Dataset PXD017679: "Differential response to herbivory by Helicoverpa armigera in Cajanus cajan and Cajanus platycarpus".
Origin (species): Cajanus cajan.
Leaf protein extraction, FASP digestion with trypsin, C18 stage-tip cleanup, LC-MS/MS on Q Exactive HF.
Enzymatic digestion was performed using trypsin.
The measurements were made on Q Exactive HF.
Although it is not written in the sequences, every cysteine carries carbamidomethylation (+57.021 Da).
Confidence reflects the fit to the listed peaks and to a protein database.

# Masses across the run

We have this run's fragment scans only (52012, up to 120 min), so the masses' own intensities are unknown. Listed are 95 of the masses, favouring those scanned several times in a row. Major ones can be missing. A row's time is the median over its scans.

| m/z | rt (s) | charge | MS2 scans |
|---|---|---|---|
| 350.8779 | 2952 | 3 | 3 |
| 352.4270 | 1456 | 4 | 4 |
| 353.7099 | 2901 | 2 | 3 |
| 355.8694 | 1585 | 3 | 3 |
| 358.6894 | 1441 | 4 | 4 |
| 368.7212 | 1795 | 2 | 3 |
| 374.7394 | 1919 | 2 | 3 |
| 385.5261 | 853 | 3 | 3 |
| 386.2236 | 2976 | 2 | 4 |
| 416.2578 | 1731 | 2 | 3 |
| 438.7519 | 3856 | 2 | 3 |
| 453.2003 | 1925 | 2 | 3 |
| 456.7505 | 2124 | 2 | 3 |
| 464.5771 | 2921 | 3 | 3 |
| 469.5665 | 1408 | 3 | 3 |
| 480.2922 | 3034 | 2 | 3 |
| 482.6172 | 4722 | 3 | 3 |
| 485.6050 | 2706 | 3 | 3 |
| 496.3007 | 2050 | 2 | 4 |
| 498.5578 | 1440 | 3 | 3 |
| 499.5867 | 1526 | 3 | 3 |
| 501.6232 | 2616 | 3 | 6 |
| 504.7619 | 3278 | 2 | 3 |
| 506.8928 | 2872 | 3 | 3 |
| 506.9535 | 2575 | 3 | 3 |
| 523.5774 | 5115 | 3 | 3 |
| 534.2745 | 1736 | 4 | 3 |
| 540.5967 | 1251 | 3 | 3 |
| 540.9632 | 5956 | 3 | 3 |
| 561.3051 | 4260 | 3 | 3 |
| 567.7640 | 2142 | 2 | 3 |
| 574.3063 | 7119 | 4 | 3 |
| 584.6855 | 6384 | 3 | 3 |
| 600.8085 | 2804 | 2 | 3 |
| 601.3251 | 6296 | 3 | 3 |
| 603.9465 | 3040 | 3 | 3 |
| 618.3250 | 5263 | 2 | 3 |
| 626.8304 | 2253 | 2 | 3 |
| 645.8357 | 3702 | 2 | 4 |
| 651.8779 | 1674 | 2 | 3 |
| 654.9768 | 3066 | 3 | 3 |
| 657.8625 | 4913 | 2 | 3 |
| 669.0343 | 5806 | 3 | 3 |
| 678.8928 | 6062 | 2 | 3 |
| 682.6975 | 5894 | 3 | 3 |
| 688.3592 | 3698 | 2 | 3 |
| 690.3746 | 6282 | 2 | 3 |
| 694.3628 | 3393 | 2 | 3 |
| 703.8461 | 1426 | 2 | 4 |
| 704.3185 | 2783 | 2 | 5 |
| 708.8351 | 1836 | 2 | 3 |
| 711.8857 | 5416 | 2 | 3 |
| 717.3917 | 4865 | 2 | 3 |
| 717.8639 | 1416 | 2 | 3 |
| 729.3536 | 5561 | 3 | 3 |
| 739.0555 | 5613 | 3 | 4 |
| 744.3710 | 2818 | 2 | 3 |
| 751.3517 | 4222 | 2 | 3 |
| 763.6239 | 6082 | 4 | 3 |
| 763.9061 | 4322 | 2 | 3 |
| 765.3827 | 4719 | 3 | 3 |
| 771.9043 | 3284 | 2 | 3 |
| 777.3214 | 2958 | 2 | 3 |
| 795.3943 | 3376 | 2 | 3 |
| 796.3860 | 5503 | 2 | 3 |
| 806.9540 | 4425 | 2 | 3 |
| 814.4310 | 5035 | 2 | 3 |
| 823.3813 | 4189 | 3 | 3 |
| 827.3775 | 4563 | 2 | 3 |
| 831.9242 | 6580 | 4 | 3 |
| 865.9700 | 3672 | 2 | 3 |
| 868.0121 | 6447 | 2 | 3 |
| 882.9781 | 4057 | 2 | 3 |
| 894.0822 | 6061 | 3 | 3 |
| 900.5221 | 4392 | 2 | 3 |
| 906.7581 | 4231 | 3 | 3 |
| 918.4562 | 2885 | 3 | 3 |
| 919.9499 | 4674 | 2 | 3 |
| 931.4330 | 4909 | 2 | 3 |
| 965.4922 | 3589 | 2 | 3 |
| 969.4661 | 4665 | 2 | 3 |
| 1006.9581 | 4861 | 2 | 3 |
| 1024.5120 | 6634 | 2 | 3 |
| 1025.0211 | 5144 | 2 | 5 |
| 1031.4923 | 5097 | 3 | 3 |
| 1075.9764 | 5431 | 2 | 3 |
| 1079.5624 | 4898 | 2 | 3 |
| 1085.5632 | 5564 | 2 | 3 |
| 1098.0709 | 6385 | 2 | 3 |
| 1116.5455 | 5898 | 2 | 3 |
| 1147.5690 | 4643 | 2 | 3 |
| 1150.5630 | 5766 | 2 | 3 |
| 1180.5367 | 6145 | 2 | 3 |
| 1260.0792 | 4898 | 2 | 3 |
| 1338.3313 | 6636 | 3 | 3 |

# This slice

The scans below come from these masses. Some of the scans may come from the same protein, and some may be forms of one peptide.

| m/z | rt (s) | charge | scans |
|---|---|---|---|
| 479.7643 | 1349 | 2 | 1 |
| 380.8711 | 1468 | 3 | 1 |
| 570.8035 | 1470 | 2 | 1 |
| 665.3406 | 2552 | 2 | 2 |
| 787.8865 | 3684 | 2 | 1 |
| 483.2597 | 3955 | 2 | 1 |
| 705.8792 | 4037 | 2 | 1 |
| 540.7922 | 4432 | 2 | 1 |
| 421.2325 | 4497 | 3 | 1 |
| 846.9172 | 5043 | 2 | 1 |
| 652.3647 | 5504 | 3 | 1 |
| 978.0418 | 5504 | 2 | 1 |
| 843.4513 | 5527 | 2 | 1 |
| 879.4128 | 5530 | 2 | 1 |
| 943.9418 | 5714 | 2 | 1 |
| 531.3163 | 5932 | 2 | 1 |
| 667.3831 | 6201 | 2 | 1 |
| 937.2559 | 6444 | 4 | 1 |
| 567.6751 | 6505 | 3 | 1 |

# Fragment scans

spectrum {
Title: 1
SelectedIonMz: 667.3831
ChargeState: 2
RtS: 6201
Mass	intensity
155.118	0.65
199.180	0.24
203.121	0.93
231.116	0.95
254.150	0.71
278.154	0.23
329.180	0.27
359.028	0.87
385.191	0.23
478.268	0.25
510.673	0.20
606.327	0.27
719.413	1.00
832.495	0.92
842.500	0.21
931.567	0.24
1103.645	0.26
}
Candidates:
* VMATVIIQSIMK (confidence 99%)
Source protein: Vacuolar protein sorting-associated protein 35 (KK1_012910, A0A151THW0)
Fragment assignments: 203.121 a2 | 231.116 b2 | 278.154 y2 | 329.180 IQS internal | 385.191 b4-H2O | 478.268 y4 | 606.327 y5 | 719.413 y6 | 832.495 y7 | 931.567 y8 | 1103.645 y10

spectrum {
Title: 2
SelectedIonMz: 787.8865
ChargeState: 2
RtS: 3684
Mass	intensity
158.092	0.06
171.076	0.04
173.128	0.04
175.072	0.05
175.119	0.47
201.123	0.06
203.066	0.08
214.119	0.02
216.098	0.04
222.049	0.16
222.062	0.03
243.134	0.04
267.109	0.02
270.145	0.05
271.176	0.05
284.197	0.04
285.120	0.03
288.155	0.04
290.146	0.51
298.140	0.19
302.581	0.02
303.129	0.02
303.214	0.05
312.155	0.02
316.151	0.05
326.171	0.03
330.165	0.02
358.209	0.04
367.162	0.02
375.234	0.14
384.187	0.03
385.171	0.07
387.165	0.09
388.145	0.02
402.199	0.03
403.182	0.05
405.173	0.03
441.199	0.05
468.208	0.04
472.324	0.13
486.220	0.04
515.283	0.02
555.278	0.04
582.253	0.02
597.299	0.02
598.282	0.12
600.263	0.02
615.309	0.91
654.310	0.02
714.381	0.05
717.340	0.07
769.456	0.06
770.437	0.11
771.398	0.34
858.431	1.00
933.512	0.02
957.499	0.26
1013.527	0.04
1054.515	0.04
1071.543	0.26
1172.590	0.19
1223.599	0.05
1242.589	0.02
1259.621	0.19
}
Candidates:
* DSLSTNVSGVPLDDR (confidence 99%)
Source protein: 4-(cytidine 5'-diphospho)-2-C-methyl-D-erythritol kinase (KK1_026872, A0A151S916)
Fragment assignments: 158.092 y1-NH3 | 173.128 SL-CO internal | 175.072 a2 | 175.119 y1 | 201.123 SL internal | 203.066 b2 | 214.119 NV internal | 216.098 TN internal | 285.120 STN-H2O internal | 288.155 a3 | 290.146 y2 | 298.140 b3-H2O | 303.129 STN internal | 316.151 b3 | 326.171 PLD internal | 385.171 b4-H2O | 387.165 y3-H2O | 388.145 y3-NH3 | 402.199 STNV internal | 403.182 b4 | 405.173 y3 | 441.199 PLDD internal | 486.220 b5-H2O | 597.299 y5-H2O | 598.282 y5-NH3 | 600.263 b6-H2O | 615.309 y5 | 714.381 y6 | 717.340 b7 | 771.398 y7 | 858.431 y8 | 957.499 y9 | 1054.515 y10-NH3 | 1071.543 y10 | 1172.590 y11 | 1242.589 y12-NH3 | 1259.621 y12

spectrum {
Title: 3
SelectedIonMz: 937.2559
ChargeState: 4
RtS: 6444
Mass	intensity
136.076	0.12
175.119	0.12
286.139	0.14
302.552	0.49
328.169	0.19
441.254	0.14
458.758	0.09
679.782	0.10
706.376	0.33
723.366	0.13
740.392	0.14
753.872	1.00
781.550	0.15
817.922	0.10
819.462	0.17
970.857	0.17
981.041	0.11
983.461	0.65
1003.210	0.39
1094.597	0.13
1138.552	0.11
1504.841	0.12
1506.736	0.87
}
Candidates:
* GEVVQNIPPPVSLDIPMVLIKPPQACSTAEVYKR (confidence 60%)
Source protein: 4-(cytidine 5'-diphospho)-2-C-methyl-D-erythritol kinase (KK1_026872, A0A151S916), if the peptide is right
Fragment assignments: 136.076 immonium Y | 175.119 y1 | 286.139 b3 | 328.169 PMV internal | 441.254 IPMV internal | 723.366 b7-NH3 | 740.392 b7 | 753.872 y13 2+ | 817.922 y14 2+ | 1506.736 y13

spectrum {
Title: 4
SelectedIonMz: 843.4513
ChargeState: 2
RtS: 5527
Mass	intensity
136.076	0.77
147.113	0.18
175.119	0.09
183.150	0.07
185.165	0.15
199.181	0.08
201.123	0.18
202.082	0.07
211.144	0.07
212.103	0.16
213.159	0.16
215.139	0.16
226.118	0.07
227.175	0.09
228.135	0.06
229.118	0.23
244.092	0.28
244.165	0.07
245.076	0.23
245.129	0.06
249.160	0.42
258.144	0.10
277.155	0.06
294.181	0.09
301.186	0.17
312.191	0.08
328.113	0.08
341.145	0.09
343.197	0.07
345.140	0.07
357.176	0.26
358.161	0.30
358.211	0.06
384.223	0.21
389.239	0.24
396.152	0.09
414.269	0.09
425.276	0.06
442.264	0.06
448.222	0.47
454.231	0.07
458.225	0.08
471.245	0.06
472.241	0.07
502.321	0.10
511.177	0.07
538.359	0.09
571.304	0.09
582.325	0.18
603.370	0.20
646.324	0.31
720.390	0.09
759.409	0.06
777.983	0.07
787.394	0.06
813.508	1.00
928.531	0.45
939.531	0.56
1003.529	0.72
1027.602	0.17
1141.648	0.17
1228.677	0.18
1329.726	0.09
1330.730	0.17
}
Candidates:
* IDQTSNVDPLTLLEK (confidence 99%)
Source protein: 4-(cytidine 5'-diphospho)-2-C-methyl-D-erythritol kinase (KK1_026872, A0A151S916)
Fragment assignments: 147.113 y1 | 201.123 a2 | 229.118 b2 | 258.144 y2-H2O | 294.181 PLT-H2O internal | 312.191 PLT internal | 345.140 DQT internal | 357.176 b3 | 389.239 y3 | 425.276 PLTL internal | 458.225 b4 | 502.321 y4 | 538.359 PLTLL internal | 603.370 y5 | 720.390 y13-H2O 2+ | 813.508 y7 | 928.531 y8 | 1027.602 y9 | 1141.648 y10 | 1228.677 y11 | 1329.726 y12

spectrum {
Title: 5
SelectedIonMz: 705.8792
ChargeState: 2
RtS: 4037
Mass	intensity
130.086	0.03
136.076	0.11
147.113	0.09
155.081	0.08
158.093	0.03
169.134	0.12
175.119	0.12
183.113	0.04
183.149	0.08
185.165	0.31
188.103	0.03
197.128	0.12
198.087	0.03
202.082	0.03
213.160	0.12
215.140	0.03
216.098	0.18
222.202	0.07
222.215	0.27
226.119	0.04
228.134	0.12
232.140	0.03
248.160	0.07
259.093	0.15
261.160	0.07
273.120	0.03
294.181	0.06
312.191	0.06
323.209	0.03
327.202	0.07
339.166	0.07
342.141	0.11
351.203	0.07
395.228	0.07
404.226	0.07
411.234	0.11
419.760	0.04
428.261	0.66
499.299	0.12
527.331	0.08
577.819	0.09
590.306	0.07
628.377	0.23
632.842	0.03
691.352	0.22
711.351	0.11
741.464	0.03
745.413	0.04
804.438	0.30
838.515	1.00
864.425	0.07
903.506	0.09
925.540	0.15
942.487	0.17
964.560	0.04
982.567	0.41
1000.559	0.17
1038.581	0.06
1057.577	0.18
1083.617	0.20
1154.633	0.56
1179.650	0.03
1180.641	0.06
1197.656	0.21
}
Candidates:
* GAQPGPVLTWTQR (confidence 99%)
Source protein: non-specific serine/threonine protein kinase (KK1_011009, A0A151TXD2)
Fragment assignments: 158.093 y1-NH3 | 175.119 y1 | 351.203 PGPV internal | 404.226 y3 | 577.819 y10 2+ | 590.306 y4 | 632.842 y11-H2O 2+ | 691.352 y5 | 804.438 y6 | 903.506 y7 | 1000.559 y8 | 1057.577 y9 | 1154.633 y10
Further peaks fit a co-eluting peptide: VLNTGSPITVPVGR (2+), giving 213.160 b2 | 232.140 y2 | 327.202 b3 | 428.261 y4 | 527.331 y5 | 628.377 y6 | 741.464 y7 | 838.515 y8 | 982.567 y10 | 1083.617 y11 | 1197.656 y12

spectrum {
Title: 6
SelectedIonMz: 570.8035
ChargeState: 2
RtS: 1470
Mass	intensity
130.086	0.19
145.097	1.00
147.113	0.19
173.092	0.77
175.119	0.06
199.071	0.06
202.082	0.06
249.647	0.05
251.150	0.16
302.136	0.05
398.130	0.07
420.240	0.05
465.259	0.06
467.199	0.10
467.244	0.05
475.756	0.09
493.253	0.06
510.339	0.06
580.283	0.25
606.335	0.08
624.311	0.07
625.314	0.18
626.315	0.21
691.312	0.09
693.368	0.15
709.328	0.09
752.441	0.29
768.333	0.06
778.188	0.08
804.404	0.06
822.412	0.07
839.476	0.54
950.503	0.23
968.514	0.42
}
Candidates:
* TAESGGQHLIK (confidence 99%)
Source protein: non-specific serine/threonine protein kinase (KK1_011009, A0A151TXD2)
Fragment assignments: 130.086 y1-NH3 | 145.097 a2 | 147.113 y1 | 173.092 b2 | 202.082 SGG internal | 251.150 HL internal | 302.136 b3 | 420.240 y8 2+ | 475.756 y9-H2O 2+ | 510.339 y4 | 752.441 y7 | 768.333 b8 | 839.476 y8 | 950.503 y9-H2O | 968.514 y9

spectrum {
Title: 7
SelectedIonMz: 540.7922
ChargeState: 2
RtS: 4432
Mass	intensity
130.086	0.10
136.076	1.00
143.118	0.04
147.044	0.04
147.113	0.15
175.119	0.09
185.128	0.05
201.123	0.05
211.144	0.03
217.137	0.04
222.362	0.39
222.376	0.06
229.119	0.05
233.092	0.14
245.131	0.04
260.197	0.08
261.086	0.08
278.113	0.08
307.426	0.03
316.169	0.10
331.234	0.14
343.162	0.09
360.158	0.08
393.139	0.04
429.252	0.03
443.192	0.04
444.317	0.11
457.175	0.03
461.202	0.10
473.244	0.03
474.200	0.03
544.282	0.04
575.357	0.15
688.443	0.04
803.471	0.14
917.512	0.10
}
Candidates:
* YNDIMIALK (confidence 99%)
Source protein: Vacuolar protein sorting-associated protein 35 (KK1_012910, A0A151THW0)
Fragment assignments: 130.086 y1-NH3 | 136.076 immonium Y | 147.113 y1 | 185.128 IA internal | 201.123 DI-CO internal | 217.137 IM-CO internal | 229.119 DI internal | 245.131 IM internal | 260.197 y2 | 261.086 b2-NH3 | 278.113 b2 | 316.169 MIA internal | 331.234 y3 | 343.162 NDI internal | 360.158 DIM internal | 393.139 b3 | 429.252 IMIA internal | 444.317 y4 | 473.244 DIMI internal | 474.200 NDIM internal | 575.357 y5 | 688.443 y6 | 803.471 y7 | 917.512 y8

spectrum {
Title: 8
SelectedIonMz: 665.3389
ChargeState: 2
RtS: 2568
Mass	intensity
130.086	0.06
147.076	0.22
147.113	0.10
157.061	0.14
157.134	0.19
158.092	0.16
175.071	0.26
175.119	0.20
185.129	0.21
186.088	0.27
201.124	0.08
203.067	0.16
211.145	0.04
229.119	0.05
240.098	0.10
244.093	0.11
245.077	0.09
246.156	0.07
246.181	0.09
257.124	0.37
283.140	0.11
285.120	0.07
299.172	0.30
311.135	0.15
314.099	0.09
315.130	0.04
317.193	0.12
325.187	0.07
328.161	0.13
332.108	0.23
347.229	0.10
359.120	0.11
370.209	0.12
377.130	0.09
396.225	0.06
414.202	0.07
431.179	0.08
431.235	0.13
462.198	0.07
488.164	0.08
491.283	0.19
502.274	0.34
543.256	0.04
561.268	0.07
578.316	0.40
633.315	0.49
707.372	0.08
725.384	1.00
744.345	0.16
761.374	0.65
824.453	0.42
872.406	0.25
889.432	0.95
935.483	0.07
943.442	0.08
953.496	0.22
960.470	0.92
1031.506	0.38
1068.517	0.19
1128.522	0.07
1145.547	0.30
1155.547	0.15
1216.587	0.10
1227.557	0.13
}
Candidates:
* IANAAQQMANAAR (confidence 99%)
Source protein: Vacuolar protein sorting-associated protein 35 (KK1_012910, A0A151THW0)
Fragment assignments: 157.134 a2 | 158.092 y1-NH3 | 175.119 y1 | 185.129 b2 | 186.088 AN internal | 246.156 y2 | 257.124 QQ internal | 299.172 b3 | 317.193 y3 | 328.161 AQQ internal | 370.209 b4 | 431.235 y4 | 502.274 y5 | 633.315 y6 | 744.345 y7-NH3 | 761.374 y7 | 872.406 y8-NH3 | 889.432 y8 | 943.442 y9-NH3 | 960.470 y9 | 1031.506 y10 | 1128.522 y11-NH3 | 1145.547 y11 | 1216.587 y12

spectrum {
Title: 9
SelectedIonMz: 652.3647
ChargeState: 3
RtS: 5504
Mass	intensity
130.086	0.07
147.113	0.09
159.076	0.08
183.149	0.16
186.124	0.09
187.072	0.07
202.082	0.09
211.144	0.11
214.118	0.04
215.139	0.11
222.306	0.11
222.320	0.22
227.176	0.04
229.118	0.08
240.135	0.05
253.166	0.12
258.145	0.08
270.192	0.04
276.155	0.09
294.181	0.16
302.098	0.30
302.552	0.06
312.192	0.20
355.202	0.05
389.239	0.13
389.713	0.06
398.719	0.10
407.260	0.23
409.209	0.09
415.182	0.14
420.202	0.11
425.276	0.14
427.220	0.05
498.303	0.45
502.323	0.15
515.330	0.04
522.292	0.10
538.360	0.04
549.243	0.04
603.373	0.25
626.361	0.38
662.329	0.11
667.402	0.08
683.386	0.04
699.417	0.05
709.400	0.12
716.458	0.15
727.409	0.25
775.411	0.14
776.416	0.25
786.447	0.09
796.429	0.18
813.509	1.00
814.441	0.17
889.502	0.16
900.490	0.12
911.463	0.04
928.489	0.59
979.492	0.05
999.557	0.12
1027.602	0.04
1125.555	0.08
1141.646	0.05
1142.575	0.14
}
Against scan 4, this peptide measures about 269.18 Da heavier. Recurring here: that scan's y1, y3, y4, y5, y7, y9 and y10. Shifted by that mass: scan 4's b2 to 498.303 (b4 here), b3 to 626.361 (b5 here), b4 to 727.409 (b6 here).
Candidates:
* LRIDQTSNVDPLTLLEK (confidence 99%)
Source protein: 4-(cytidine 5'-diphospho)-2-C-methyl-D-erythritol kinase (KK1_026872, A0A151S916)
Fragment assignments: 130.086 y1-NH3 | 147.113 y1 | 183.149 PL-CO internal | 186.124 NV-CO internal | 202.082 SN internal | 211.144 PL internal | 214.118 NV internal | 215.139 LT internal | 227.176 LL internal | 229.118 ID internal | 253.166 b2-NH3 | 258.145 y2-H2O | 270.192 b2 | 276.155 y2 | 294.181 PLT-H2O internal | 312.192 PLT internal | 355.202 b6-H2O 2+ | 389.239 y3 | 398.719 b7-H2O 2+ | 407.260 y7 2+ | 425.276 PLTL internal | 427.220 DPLT internal | 498.303 b4 | 502.323 y4 | 538.360 PLTLL internal | 603.373 y5 | 626.361 b5 | 667.402 PLTLLE internal | 699.417 a6 | 709.400 b6-H2O | 716.458 y6 | 727.409 b6 | 775.411 b14-NH3 2+ | 786.447 a7 | 796.429 b7-H2O | 813.509 y7 | 814.441 b7 | 900.490 a8 | 911.463 b8-NH3 | 928.489 b8 | 1027.602 y9 | 1125.555 b10-NH3 | 1141.646 y10 | 1142.575 b10

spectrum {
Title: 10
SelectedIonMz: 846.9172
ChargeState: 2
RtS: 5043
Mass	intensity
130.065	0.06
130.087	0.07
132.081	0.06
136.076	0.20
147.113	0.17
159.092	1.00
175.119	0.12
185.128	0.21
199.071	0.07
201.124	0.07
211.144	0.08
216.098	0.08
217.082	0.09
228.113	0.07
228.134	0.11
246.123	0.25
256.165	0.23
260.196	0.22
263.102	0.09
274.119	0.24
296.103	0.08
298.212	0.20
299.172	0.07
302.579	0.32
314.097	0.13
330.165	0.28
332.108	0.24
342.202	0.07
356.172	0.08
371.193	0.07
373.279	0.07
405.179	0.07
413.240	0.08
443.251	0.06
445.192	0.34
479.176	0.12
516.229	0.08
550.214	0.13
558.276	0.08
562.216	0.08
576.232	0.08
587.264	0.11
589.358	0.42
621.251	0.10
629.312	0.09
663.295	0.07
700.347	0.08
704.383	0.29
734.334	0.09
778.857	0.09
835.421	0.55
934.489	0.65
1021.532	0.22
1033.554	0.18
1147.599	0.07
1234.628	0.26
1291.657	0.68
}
Candidates:
* GASWGSNVVMDSEILK (confidence 99%)
Source protein: NAD(P)H-dependent 6'-deoxychalcone synthase (KK1_017841, A0A151T881)
Fragment assignments: 130.087 y1-NH3 | 147.113 y1 | 159.092 immonium W | 199.071 SE-H2O internal | 216.098 b3 | 217.082 SE internal | 246.123 SW-CO internal | 260.196 y2 | 274.119 SW internal | 314.097 DSE-H2O internal | 330.165 SEI internal | 332.108 DSE internal | 373.279 y3 | 443.251 SEIL internal | 445.192 DSEI internal | 589.358 y5 | 704.383 y6 | 835.421 y7 | 934.489 y8 | 1033.554 y9 | 1147.599 y10 | 1234.628 y11 | 1291.657 y12

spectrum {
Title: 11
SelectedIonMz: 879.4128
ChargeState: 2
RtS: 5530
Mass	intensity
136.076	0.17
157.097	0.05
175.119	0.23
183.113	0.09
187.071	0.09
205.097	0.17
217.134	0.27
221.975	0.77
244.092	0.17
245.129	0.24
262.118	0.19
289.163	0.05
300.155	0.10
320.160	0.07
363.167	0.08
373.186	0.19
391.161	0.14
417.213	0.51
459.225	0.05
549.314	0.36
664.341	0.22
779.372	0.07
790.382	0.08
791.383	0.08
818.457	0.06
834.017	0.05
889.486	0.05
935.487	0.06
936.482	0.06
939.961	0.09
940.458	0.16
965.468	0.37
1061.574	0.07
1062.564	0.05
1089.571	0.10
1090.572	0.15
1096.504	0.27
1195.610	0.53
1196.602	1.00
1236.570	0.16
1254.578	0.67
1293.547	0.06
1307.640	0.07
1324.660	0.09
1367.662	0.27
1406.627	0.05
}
Candidates:
* FGGELGTMSVDDFINR (confidence 99%)
Source protein: threonine--tRNA ligase (KK1_042812, A0A151R0S4)
Fragment assignments: 175.119 y1 | 205.097 b2 | 244.092 GGE internal | 262.118 b3 | 289.163 y2 | 300.155 GEL internal | 363.167 a4 | 391.161 b4 | 549.314 y4 | 664.341 y5 | 779.372 y6 | 965.468 y8 | 1096.504 y9 | 1236.570 y11-H2O | 1254.578 y11 | 1367.662 y12

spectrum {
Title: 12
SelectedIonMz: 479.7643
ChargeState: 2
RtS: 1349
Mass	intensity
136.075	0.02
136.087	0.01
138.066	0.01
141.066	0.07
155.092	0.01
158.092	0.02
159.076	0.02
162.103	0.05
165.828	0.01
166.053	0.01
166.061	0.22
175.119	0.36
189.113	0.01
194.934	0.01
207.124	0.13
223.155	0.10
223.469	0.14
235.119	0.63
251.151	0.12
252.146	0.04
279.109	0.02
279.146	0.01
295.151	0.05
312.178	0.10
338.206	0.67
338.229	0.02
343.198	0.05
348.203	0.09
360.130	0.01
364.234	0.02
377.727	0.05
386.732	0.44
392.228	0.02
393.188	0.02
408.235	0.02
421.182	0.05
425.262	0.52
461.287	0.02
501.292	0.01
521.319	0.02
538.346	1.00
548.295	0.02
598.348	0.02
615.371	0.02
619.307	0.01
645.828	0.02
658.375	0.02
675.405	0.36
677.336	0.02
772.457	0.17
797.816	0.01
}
Candidates:
* ADPHIIHR (confidence 99%)
Source protein: non-specific serine/threonine protein kinase (KK1_011009, A0A151TXD2)
Fragment assignments: 158.092 y1-NH3 | 159.076 a2 | 175.119 y1 | 207.124 PH-CO internal | 223.155 HI-CO internal | 235.119 PH internal | 251.151 HI internal | 295.151 y2-NH3 | 312.178 y2 | 338.206 y5 2+ | 348.203 PHI internal | 364.234 HII internal | 386.732 y6 2+ | 393.188 a4 | 408.235 y3-NH3 | 421.182 b4 | 425.262 y3 | 461.287 PHII internal | 501.292 HIIH internal | 521.319 y4-NH3 | 538.346 y4 | 598.348 PHIIH internal | 658.375 y5-NH3 | 675.405 y5 | 772.457 y6

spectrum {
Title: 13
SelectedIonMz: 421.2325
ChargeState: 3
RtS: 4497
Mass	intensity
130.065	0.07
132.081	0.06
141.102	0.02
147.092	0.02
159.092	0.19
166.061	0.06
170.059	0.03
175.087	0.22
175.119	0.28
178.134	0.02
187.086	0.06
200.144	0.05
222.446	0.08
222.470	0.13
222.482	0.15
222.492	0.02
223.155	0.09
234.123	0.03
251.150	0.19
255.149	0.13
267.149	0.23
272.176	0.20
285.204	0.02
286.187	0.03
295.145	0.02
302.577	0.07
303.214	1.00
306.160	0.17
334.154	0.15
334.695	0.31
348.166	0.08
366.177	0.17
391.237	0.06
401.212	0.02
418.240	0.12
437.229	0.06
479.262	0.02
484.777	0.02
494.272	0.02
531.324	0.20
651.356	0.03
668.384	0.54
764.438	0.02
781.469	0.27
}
Candidates:
* FFWIHLDKR (confidence 99%)
Source protein: 4-(cytidine 5'-diphospho)-2-C-methyl-D-erythritol kinase (KK1_026872, A0A151S916)
Fragment assignments: 159.092 immonium W | 175.119 y1 | 223.155 IH-CO internal | 251.150 IH internal | 267.149 a2 | 285.204 y2-H2O | 286.187 y2-NH3 | 295.145 b2 | 303.214 y2 | 306.160 FW-CO internal | 334.154 FW internal | 334.695 y5 2+ | 366.177 HLD internal | 391.237 y6 2+ | 401.212 y3-NH3 | 418.240 y3 | 437.229 WIH internal | 479.262 IHLD internal | 494.272 HLDK internal | 531.324 y4 | 651.356 y5-NH3 | 668.384 y5 | 764.438 y6-NH3 | 781.469 y6

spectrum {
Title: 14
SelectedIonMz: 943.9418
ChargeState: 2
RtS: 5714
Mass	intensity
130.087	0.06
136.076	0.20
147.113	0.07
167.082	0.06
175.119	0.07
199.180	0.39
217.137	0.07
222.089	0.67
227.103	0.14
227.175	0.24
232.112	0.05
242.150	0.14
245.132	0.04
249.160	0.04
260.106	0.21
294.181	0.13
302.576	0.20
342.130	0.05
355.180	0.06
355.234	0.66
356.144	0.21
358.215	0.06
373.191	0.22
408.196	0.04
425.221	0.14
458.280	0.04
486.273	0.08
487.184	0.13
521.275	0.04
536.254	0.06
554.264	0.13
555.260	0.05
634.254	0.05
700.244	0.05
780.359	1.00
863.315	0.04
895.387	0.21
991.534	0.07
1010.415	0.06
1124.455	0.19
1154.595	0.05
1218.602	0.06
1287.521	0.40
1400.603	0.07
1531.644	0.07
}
Candidates:
* LIQMLYNDDPEEMFK as its M+1 isotope (confidence 99%)
Source protein: Vacuolar protein sorting-associated protein 35 (KK1_012910, A0A151THW0)
Fragment assignments: 130.087 y1-NH3 | 136.076 immonium Y | 147.113 y1 | 199.180 a2 | 217.137 ML-CO internal | 227.103 PE internal | 227.175 b2 | 232.112 QM-CO internal | 242.150 IQ internal | 245.132 ML internal | 260.106 QM internal | 294.181 y2 | 342.130 DPE internal | 355.234 b3 | 356.144 PEE internal | 373.191 IQM internal | 408.196 y3-NH3 | 425.221 y3 | 458.280 a4 | 486.273 b4 | 487.184 PEEM internal | 536.254 y4-H2O | 554.264 y4 | 634.254 PEEMF internal | 780.359 y6 | 895.387 y7 | 1010.415 y8 | 1124.455 y9 | 1287.521 y10 | 1400.603 y11 | 1531.644 y12

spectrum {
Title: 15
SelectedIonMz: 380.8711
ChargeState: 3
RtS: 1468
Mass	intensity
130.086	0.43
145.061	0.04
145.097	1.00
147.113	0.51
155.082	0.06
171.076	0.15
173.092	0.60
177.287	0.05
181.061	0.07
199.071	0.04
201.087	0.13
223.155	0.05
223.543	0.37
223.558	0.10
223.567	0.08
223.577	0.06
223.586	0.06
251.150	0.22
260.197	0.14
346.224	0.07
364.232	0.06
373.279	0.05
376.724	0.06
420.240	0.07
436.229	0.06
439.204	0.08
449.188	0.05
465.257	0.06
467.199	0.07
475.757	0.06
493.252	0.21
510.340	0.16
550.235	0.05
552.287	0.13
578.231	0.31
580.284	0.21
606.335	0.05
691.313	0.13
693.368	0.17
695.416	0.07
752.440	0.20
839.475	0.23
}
Same neutral mass as scan 6, at another charge and at about the same time. Recurring here: that scan's b2, y1, y4, y7, y8 and y8 2+.
Candidates:
* TAESGGQHLIK (confidence 99%)
Source protein: non-specific serine/threonine protein kinase (KK1_011009, A0A151TXD2)
Fragment assignments: 130.086 y1-NH3 | 145.061 SG internal | 145.097 a2 | 147.113 y1 | 155.082 b2-H2O | 173.092 b2 | 201.087 AE internal | 223.155 HL-CO internal | 251.150 HL internal | 260.197 y2 | 364.232 HLI internal | 373.279 y3 | 376.724 y7 2+ | 420.240 y8 2+ | 436.229 GQHL internal | 475.757 y9-H2O 2+ | 510.340 y4 | 695.416 y6 | 752.440 y7 | 839.475 y8

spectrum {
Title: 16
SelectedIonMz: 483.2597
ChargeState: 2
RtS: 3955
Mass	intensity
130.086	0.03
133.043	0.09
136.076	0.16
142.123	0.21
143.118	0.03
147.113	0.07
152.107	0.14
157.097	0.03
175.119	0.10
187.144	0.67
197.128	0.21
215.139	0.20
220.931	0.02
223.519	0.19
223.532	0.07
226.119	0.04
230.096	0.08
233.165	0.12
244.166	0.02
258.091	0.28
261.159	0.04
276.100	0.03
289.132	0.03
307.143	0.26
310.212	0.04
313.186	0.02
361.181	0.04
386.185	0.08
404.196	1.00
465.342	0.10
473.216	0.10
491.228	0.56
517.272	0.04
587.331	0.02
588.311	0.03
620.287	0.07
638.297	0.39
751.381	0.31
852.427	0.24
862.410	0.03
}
Candidates:
* LTLFSPCK (confidence 99%)
Source protein: 4-(cytidine 5'-diphospho)-2-C-methyl-D-erythritol kinase (KK1_026872, A0A151S916)
Fragment assignments: 130.086 y1-NH3 | 133.043 immonium C(cam) | 147.113 y1 | 187.144 a2 | 197.128 b2-H2O | 215.139 b2 | 230.096 PC-CO internal | 233.165 LF-CO internal | 258.091 PC internal | 261.159 LF internal | 289.132 y2-H2O | 307.143 y2 | 310.212 b3-H2O | 386.185 y3-H2O | 404.196 y3 | 473.216 y4-H2O | 491.228 y4 | 620.287 y5-H2O | 638.297 y5 | 751.381 y6 | 852.427 y7

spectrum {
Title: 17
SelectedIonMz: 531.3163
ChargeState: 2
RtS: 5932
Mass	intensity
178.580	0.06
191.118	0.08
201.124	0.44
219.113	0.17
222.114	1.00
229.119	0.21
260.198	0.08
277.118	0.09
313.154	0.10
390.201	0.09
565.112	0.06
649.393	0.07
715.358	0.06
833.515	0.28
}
Candidates:
* VEALFELLK (confidence 90%)
Source protein: Vacuolar protein sorting-associated protein 35 (KK1_012910, A0A151THW0)
Fragment assignments: 201.124 a2 | 229.119 b2 | 260.198 y2 | 390.201 LFE internal | 649.393 y5 | 833.515 y7

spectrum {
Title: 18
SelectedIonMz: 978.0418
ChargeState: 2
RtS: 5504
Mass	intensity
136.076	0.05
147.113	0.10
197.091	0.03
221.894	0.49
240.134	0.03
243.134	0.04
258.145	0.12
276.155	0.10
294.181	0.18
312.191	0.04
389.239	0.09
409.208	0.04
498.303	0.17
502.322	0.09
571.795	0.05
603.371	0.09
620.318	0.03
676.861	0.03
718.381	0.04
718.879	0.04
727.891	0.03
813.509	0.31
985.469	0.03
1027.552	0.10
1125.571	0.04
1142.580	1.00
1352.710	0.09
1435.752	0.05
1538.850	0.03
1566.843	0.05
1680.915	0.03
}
The same neutral mass as scan 9, at another charge and at about the same time. Recurring here: that scan's b4, b10, y1, y2, y3, y4, y5 and y7.
Candidates:
* LRIDQTSNVDPLTLLEK (confidence 99%)
Source protein: 4-(cytidine 5'-diphospho)-2-C-methyl-D-erythritol kinase (KK1_026872, A0A151S916)
Fragment assignments: 147.113 y1 | 243.134 LE internal | 258.145 y2-H2O | 276.155 y2 | 294.181 PLT-H2O internal | 312.191 PLT internal | 389.239 y3 | 498.303 b4 | 502.322 y4 | 571.795 b10 2+ | 603.371 y5 | 620.318 b11 2+ | 676.861 b12 2+ | 718.381 b13-H2O 2+ | 718.879 b13-NH3 2+ | 813.509 y7 | 1027.552 b9 | 1142.580 b10 | 1352.710 b12 | 1435.752 b13-H2O | 1538.850 a14 | 1566.843 b14

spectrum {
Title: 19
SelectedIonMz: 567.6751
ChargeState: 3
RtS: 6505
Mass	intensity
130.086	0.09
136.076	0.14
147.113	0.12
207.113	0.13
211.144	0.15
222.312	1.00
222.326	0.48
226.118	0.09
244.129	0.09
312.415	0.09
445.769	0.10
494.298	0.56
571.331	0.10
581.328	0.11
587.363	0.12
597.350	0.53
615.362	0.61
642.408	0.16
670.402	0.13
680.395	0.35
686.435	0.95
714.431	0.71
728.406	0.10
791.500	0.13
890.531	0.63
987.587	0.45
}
Candidates:
* RLPFTVPPLVFSSLK (confidence 90%)
Source protein: Vacuolar protein sorting-associated protein 35 (KK1_012910, A0A151THW0)
Fragment assignments: 130.086 y1-NH3 | 147.113 y1 | 211.144 LP internal | 445.769 y8 2+ | 494.298 y9 2+ | 581.328 y5 | 587.363 a5 | 597.350 b5-H2O | 615.362 b5 | 680.395 y6 | 686.435 a6 | 714.431 b6 | 890.531 y8 | 987.587 y9

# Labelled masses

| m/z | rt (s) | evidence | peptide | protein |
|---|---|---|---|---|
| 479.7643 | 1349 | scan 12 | ADPHIIHR | non-specific serine/threonine protein kinase (A0A151TXD2) |
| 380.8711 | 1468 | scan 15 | TAESGGQHLIK | non-specific serine/threonine protein kinase (A0A151TXD2) |
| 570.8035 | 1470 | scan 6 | TAESGGQHLIK | non-specific serine/threonine protein kinase (A0A151TXD2) |
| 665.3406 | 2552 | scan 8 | IANAAQQMANAAR | Vacuolar protein sorting-associated protein 35 (A0A151THW0) |
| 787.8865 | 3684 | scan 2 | DSLSTNVSGVPLDDR | 4-(cytidine 5'-diphospho)-2-C-methyl-D-erythritol kinase (A0A151S916) |
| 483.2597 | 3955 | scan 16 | LTLFSPCK | 4-(cytidine 5'-diphospho)-2-C-methyl-D-erythritol kinase (A0A151S916) |
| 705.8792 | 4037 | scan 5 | GAQPGPVLTWTQR | non-specific serine/threonine protein kinase (A0A151TXD2) |
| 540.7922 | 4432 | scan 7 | YNDIMIALK | Vacuolar protein sorting-associated protein 35 (A0A151THW0) |
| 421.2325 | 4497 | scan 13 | FFWIHLDKR | 4-(cytidine 5'-diphospho)-2-C-methyl-D-erythritol kinase (A0A151S916) |
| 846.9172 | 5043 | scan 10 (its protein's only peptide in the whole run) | GASWGSNVVMDSEILK | NAD(P)H-dependent 6'-deoxychalcone synthase (A0A151T881) (rests on one peptide) |
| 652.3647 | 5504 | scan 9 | LRIDQTSNVDPLTLLEK | 4-(cytidine 5'-diphospho)-2-C-methyl-D-erythritol kinase (A0A151S916) |
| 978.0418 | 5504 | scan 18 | LRIDQTSNVDPLTLLEK | 4-(cytidine 5'-diphospho)-2-C-methyl-D-erythritol kinase (A0A151S916) |
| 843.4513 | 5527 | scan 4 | IDQTSNVDPLTLLEK | 4-(cytidine 5'-diphospho)-2-C-methyl-D-erythritol kinase (A0A151S916) |
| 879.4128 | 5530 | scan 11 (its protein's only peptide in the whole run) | FGGELGTMSVDDFINR | threonine--tRNA ligase (A0A151R0S4) (rests on one peptide) |
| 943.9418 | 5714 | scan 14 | LIQMLYNDDPEEMFK as its M+1 isotope | Vacuolar protein sorting-associated protein 35 (A0A151THW0) |
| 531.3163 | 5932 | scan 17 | VEALFELLK | Vacuolar protein sorting-associated protein 35 (A0A151THW0) |
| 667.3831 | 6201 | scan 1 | VMATVIIQSIMK | Vacuolar protein sorting-associated protein 35 (A0A151THW0) |
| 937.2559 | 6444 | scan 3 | GEVVQNIPPPVSLDIPMVLIKPPQACSTAEVYKR (uncertain) | 4-(cytidine 5'-diphospho)-2-C-methyl-D-erythritol kinase (A0A151S916), if the peptide is right |
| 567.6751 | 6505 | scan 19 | RLPFTVPPLVFSSLK | Vacuolar protein sorting-associated protein 35 (A0A151THW0) |

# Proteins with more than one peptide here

- Scans 1, 7, 8, 14, 17 and 19: 6 peptides of Vacuolar protein sorting-associated protein 35 (KK1_012910, A0A151THW0). These scans cover residues 450-458, 476-487, 498-506, 535-549, 565-579 and 741-753 of its 841 residues.
- Scans 2, 4, 9, 13, 16 and 18: 5 peptides of 4-(cytidine 5'-diphospho)-2-C-methyl-D-erythritol kinase (KK1_026872, A0A151S916). These scans cover residues 88-95, 137-151, 170-178 and 272-288 of its 395 residues. Scan 3 may belong here too.
- Scans 5, 6, 12 and 15: 3 peptides of non-specific serine/threonine protein kinase (KK1_011009, A0A151TXD2). These scans cover residues 15-25, 161-173 and 191-198 of its 361 residues.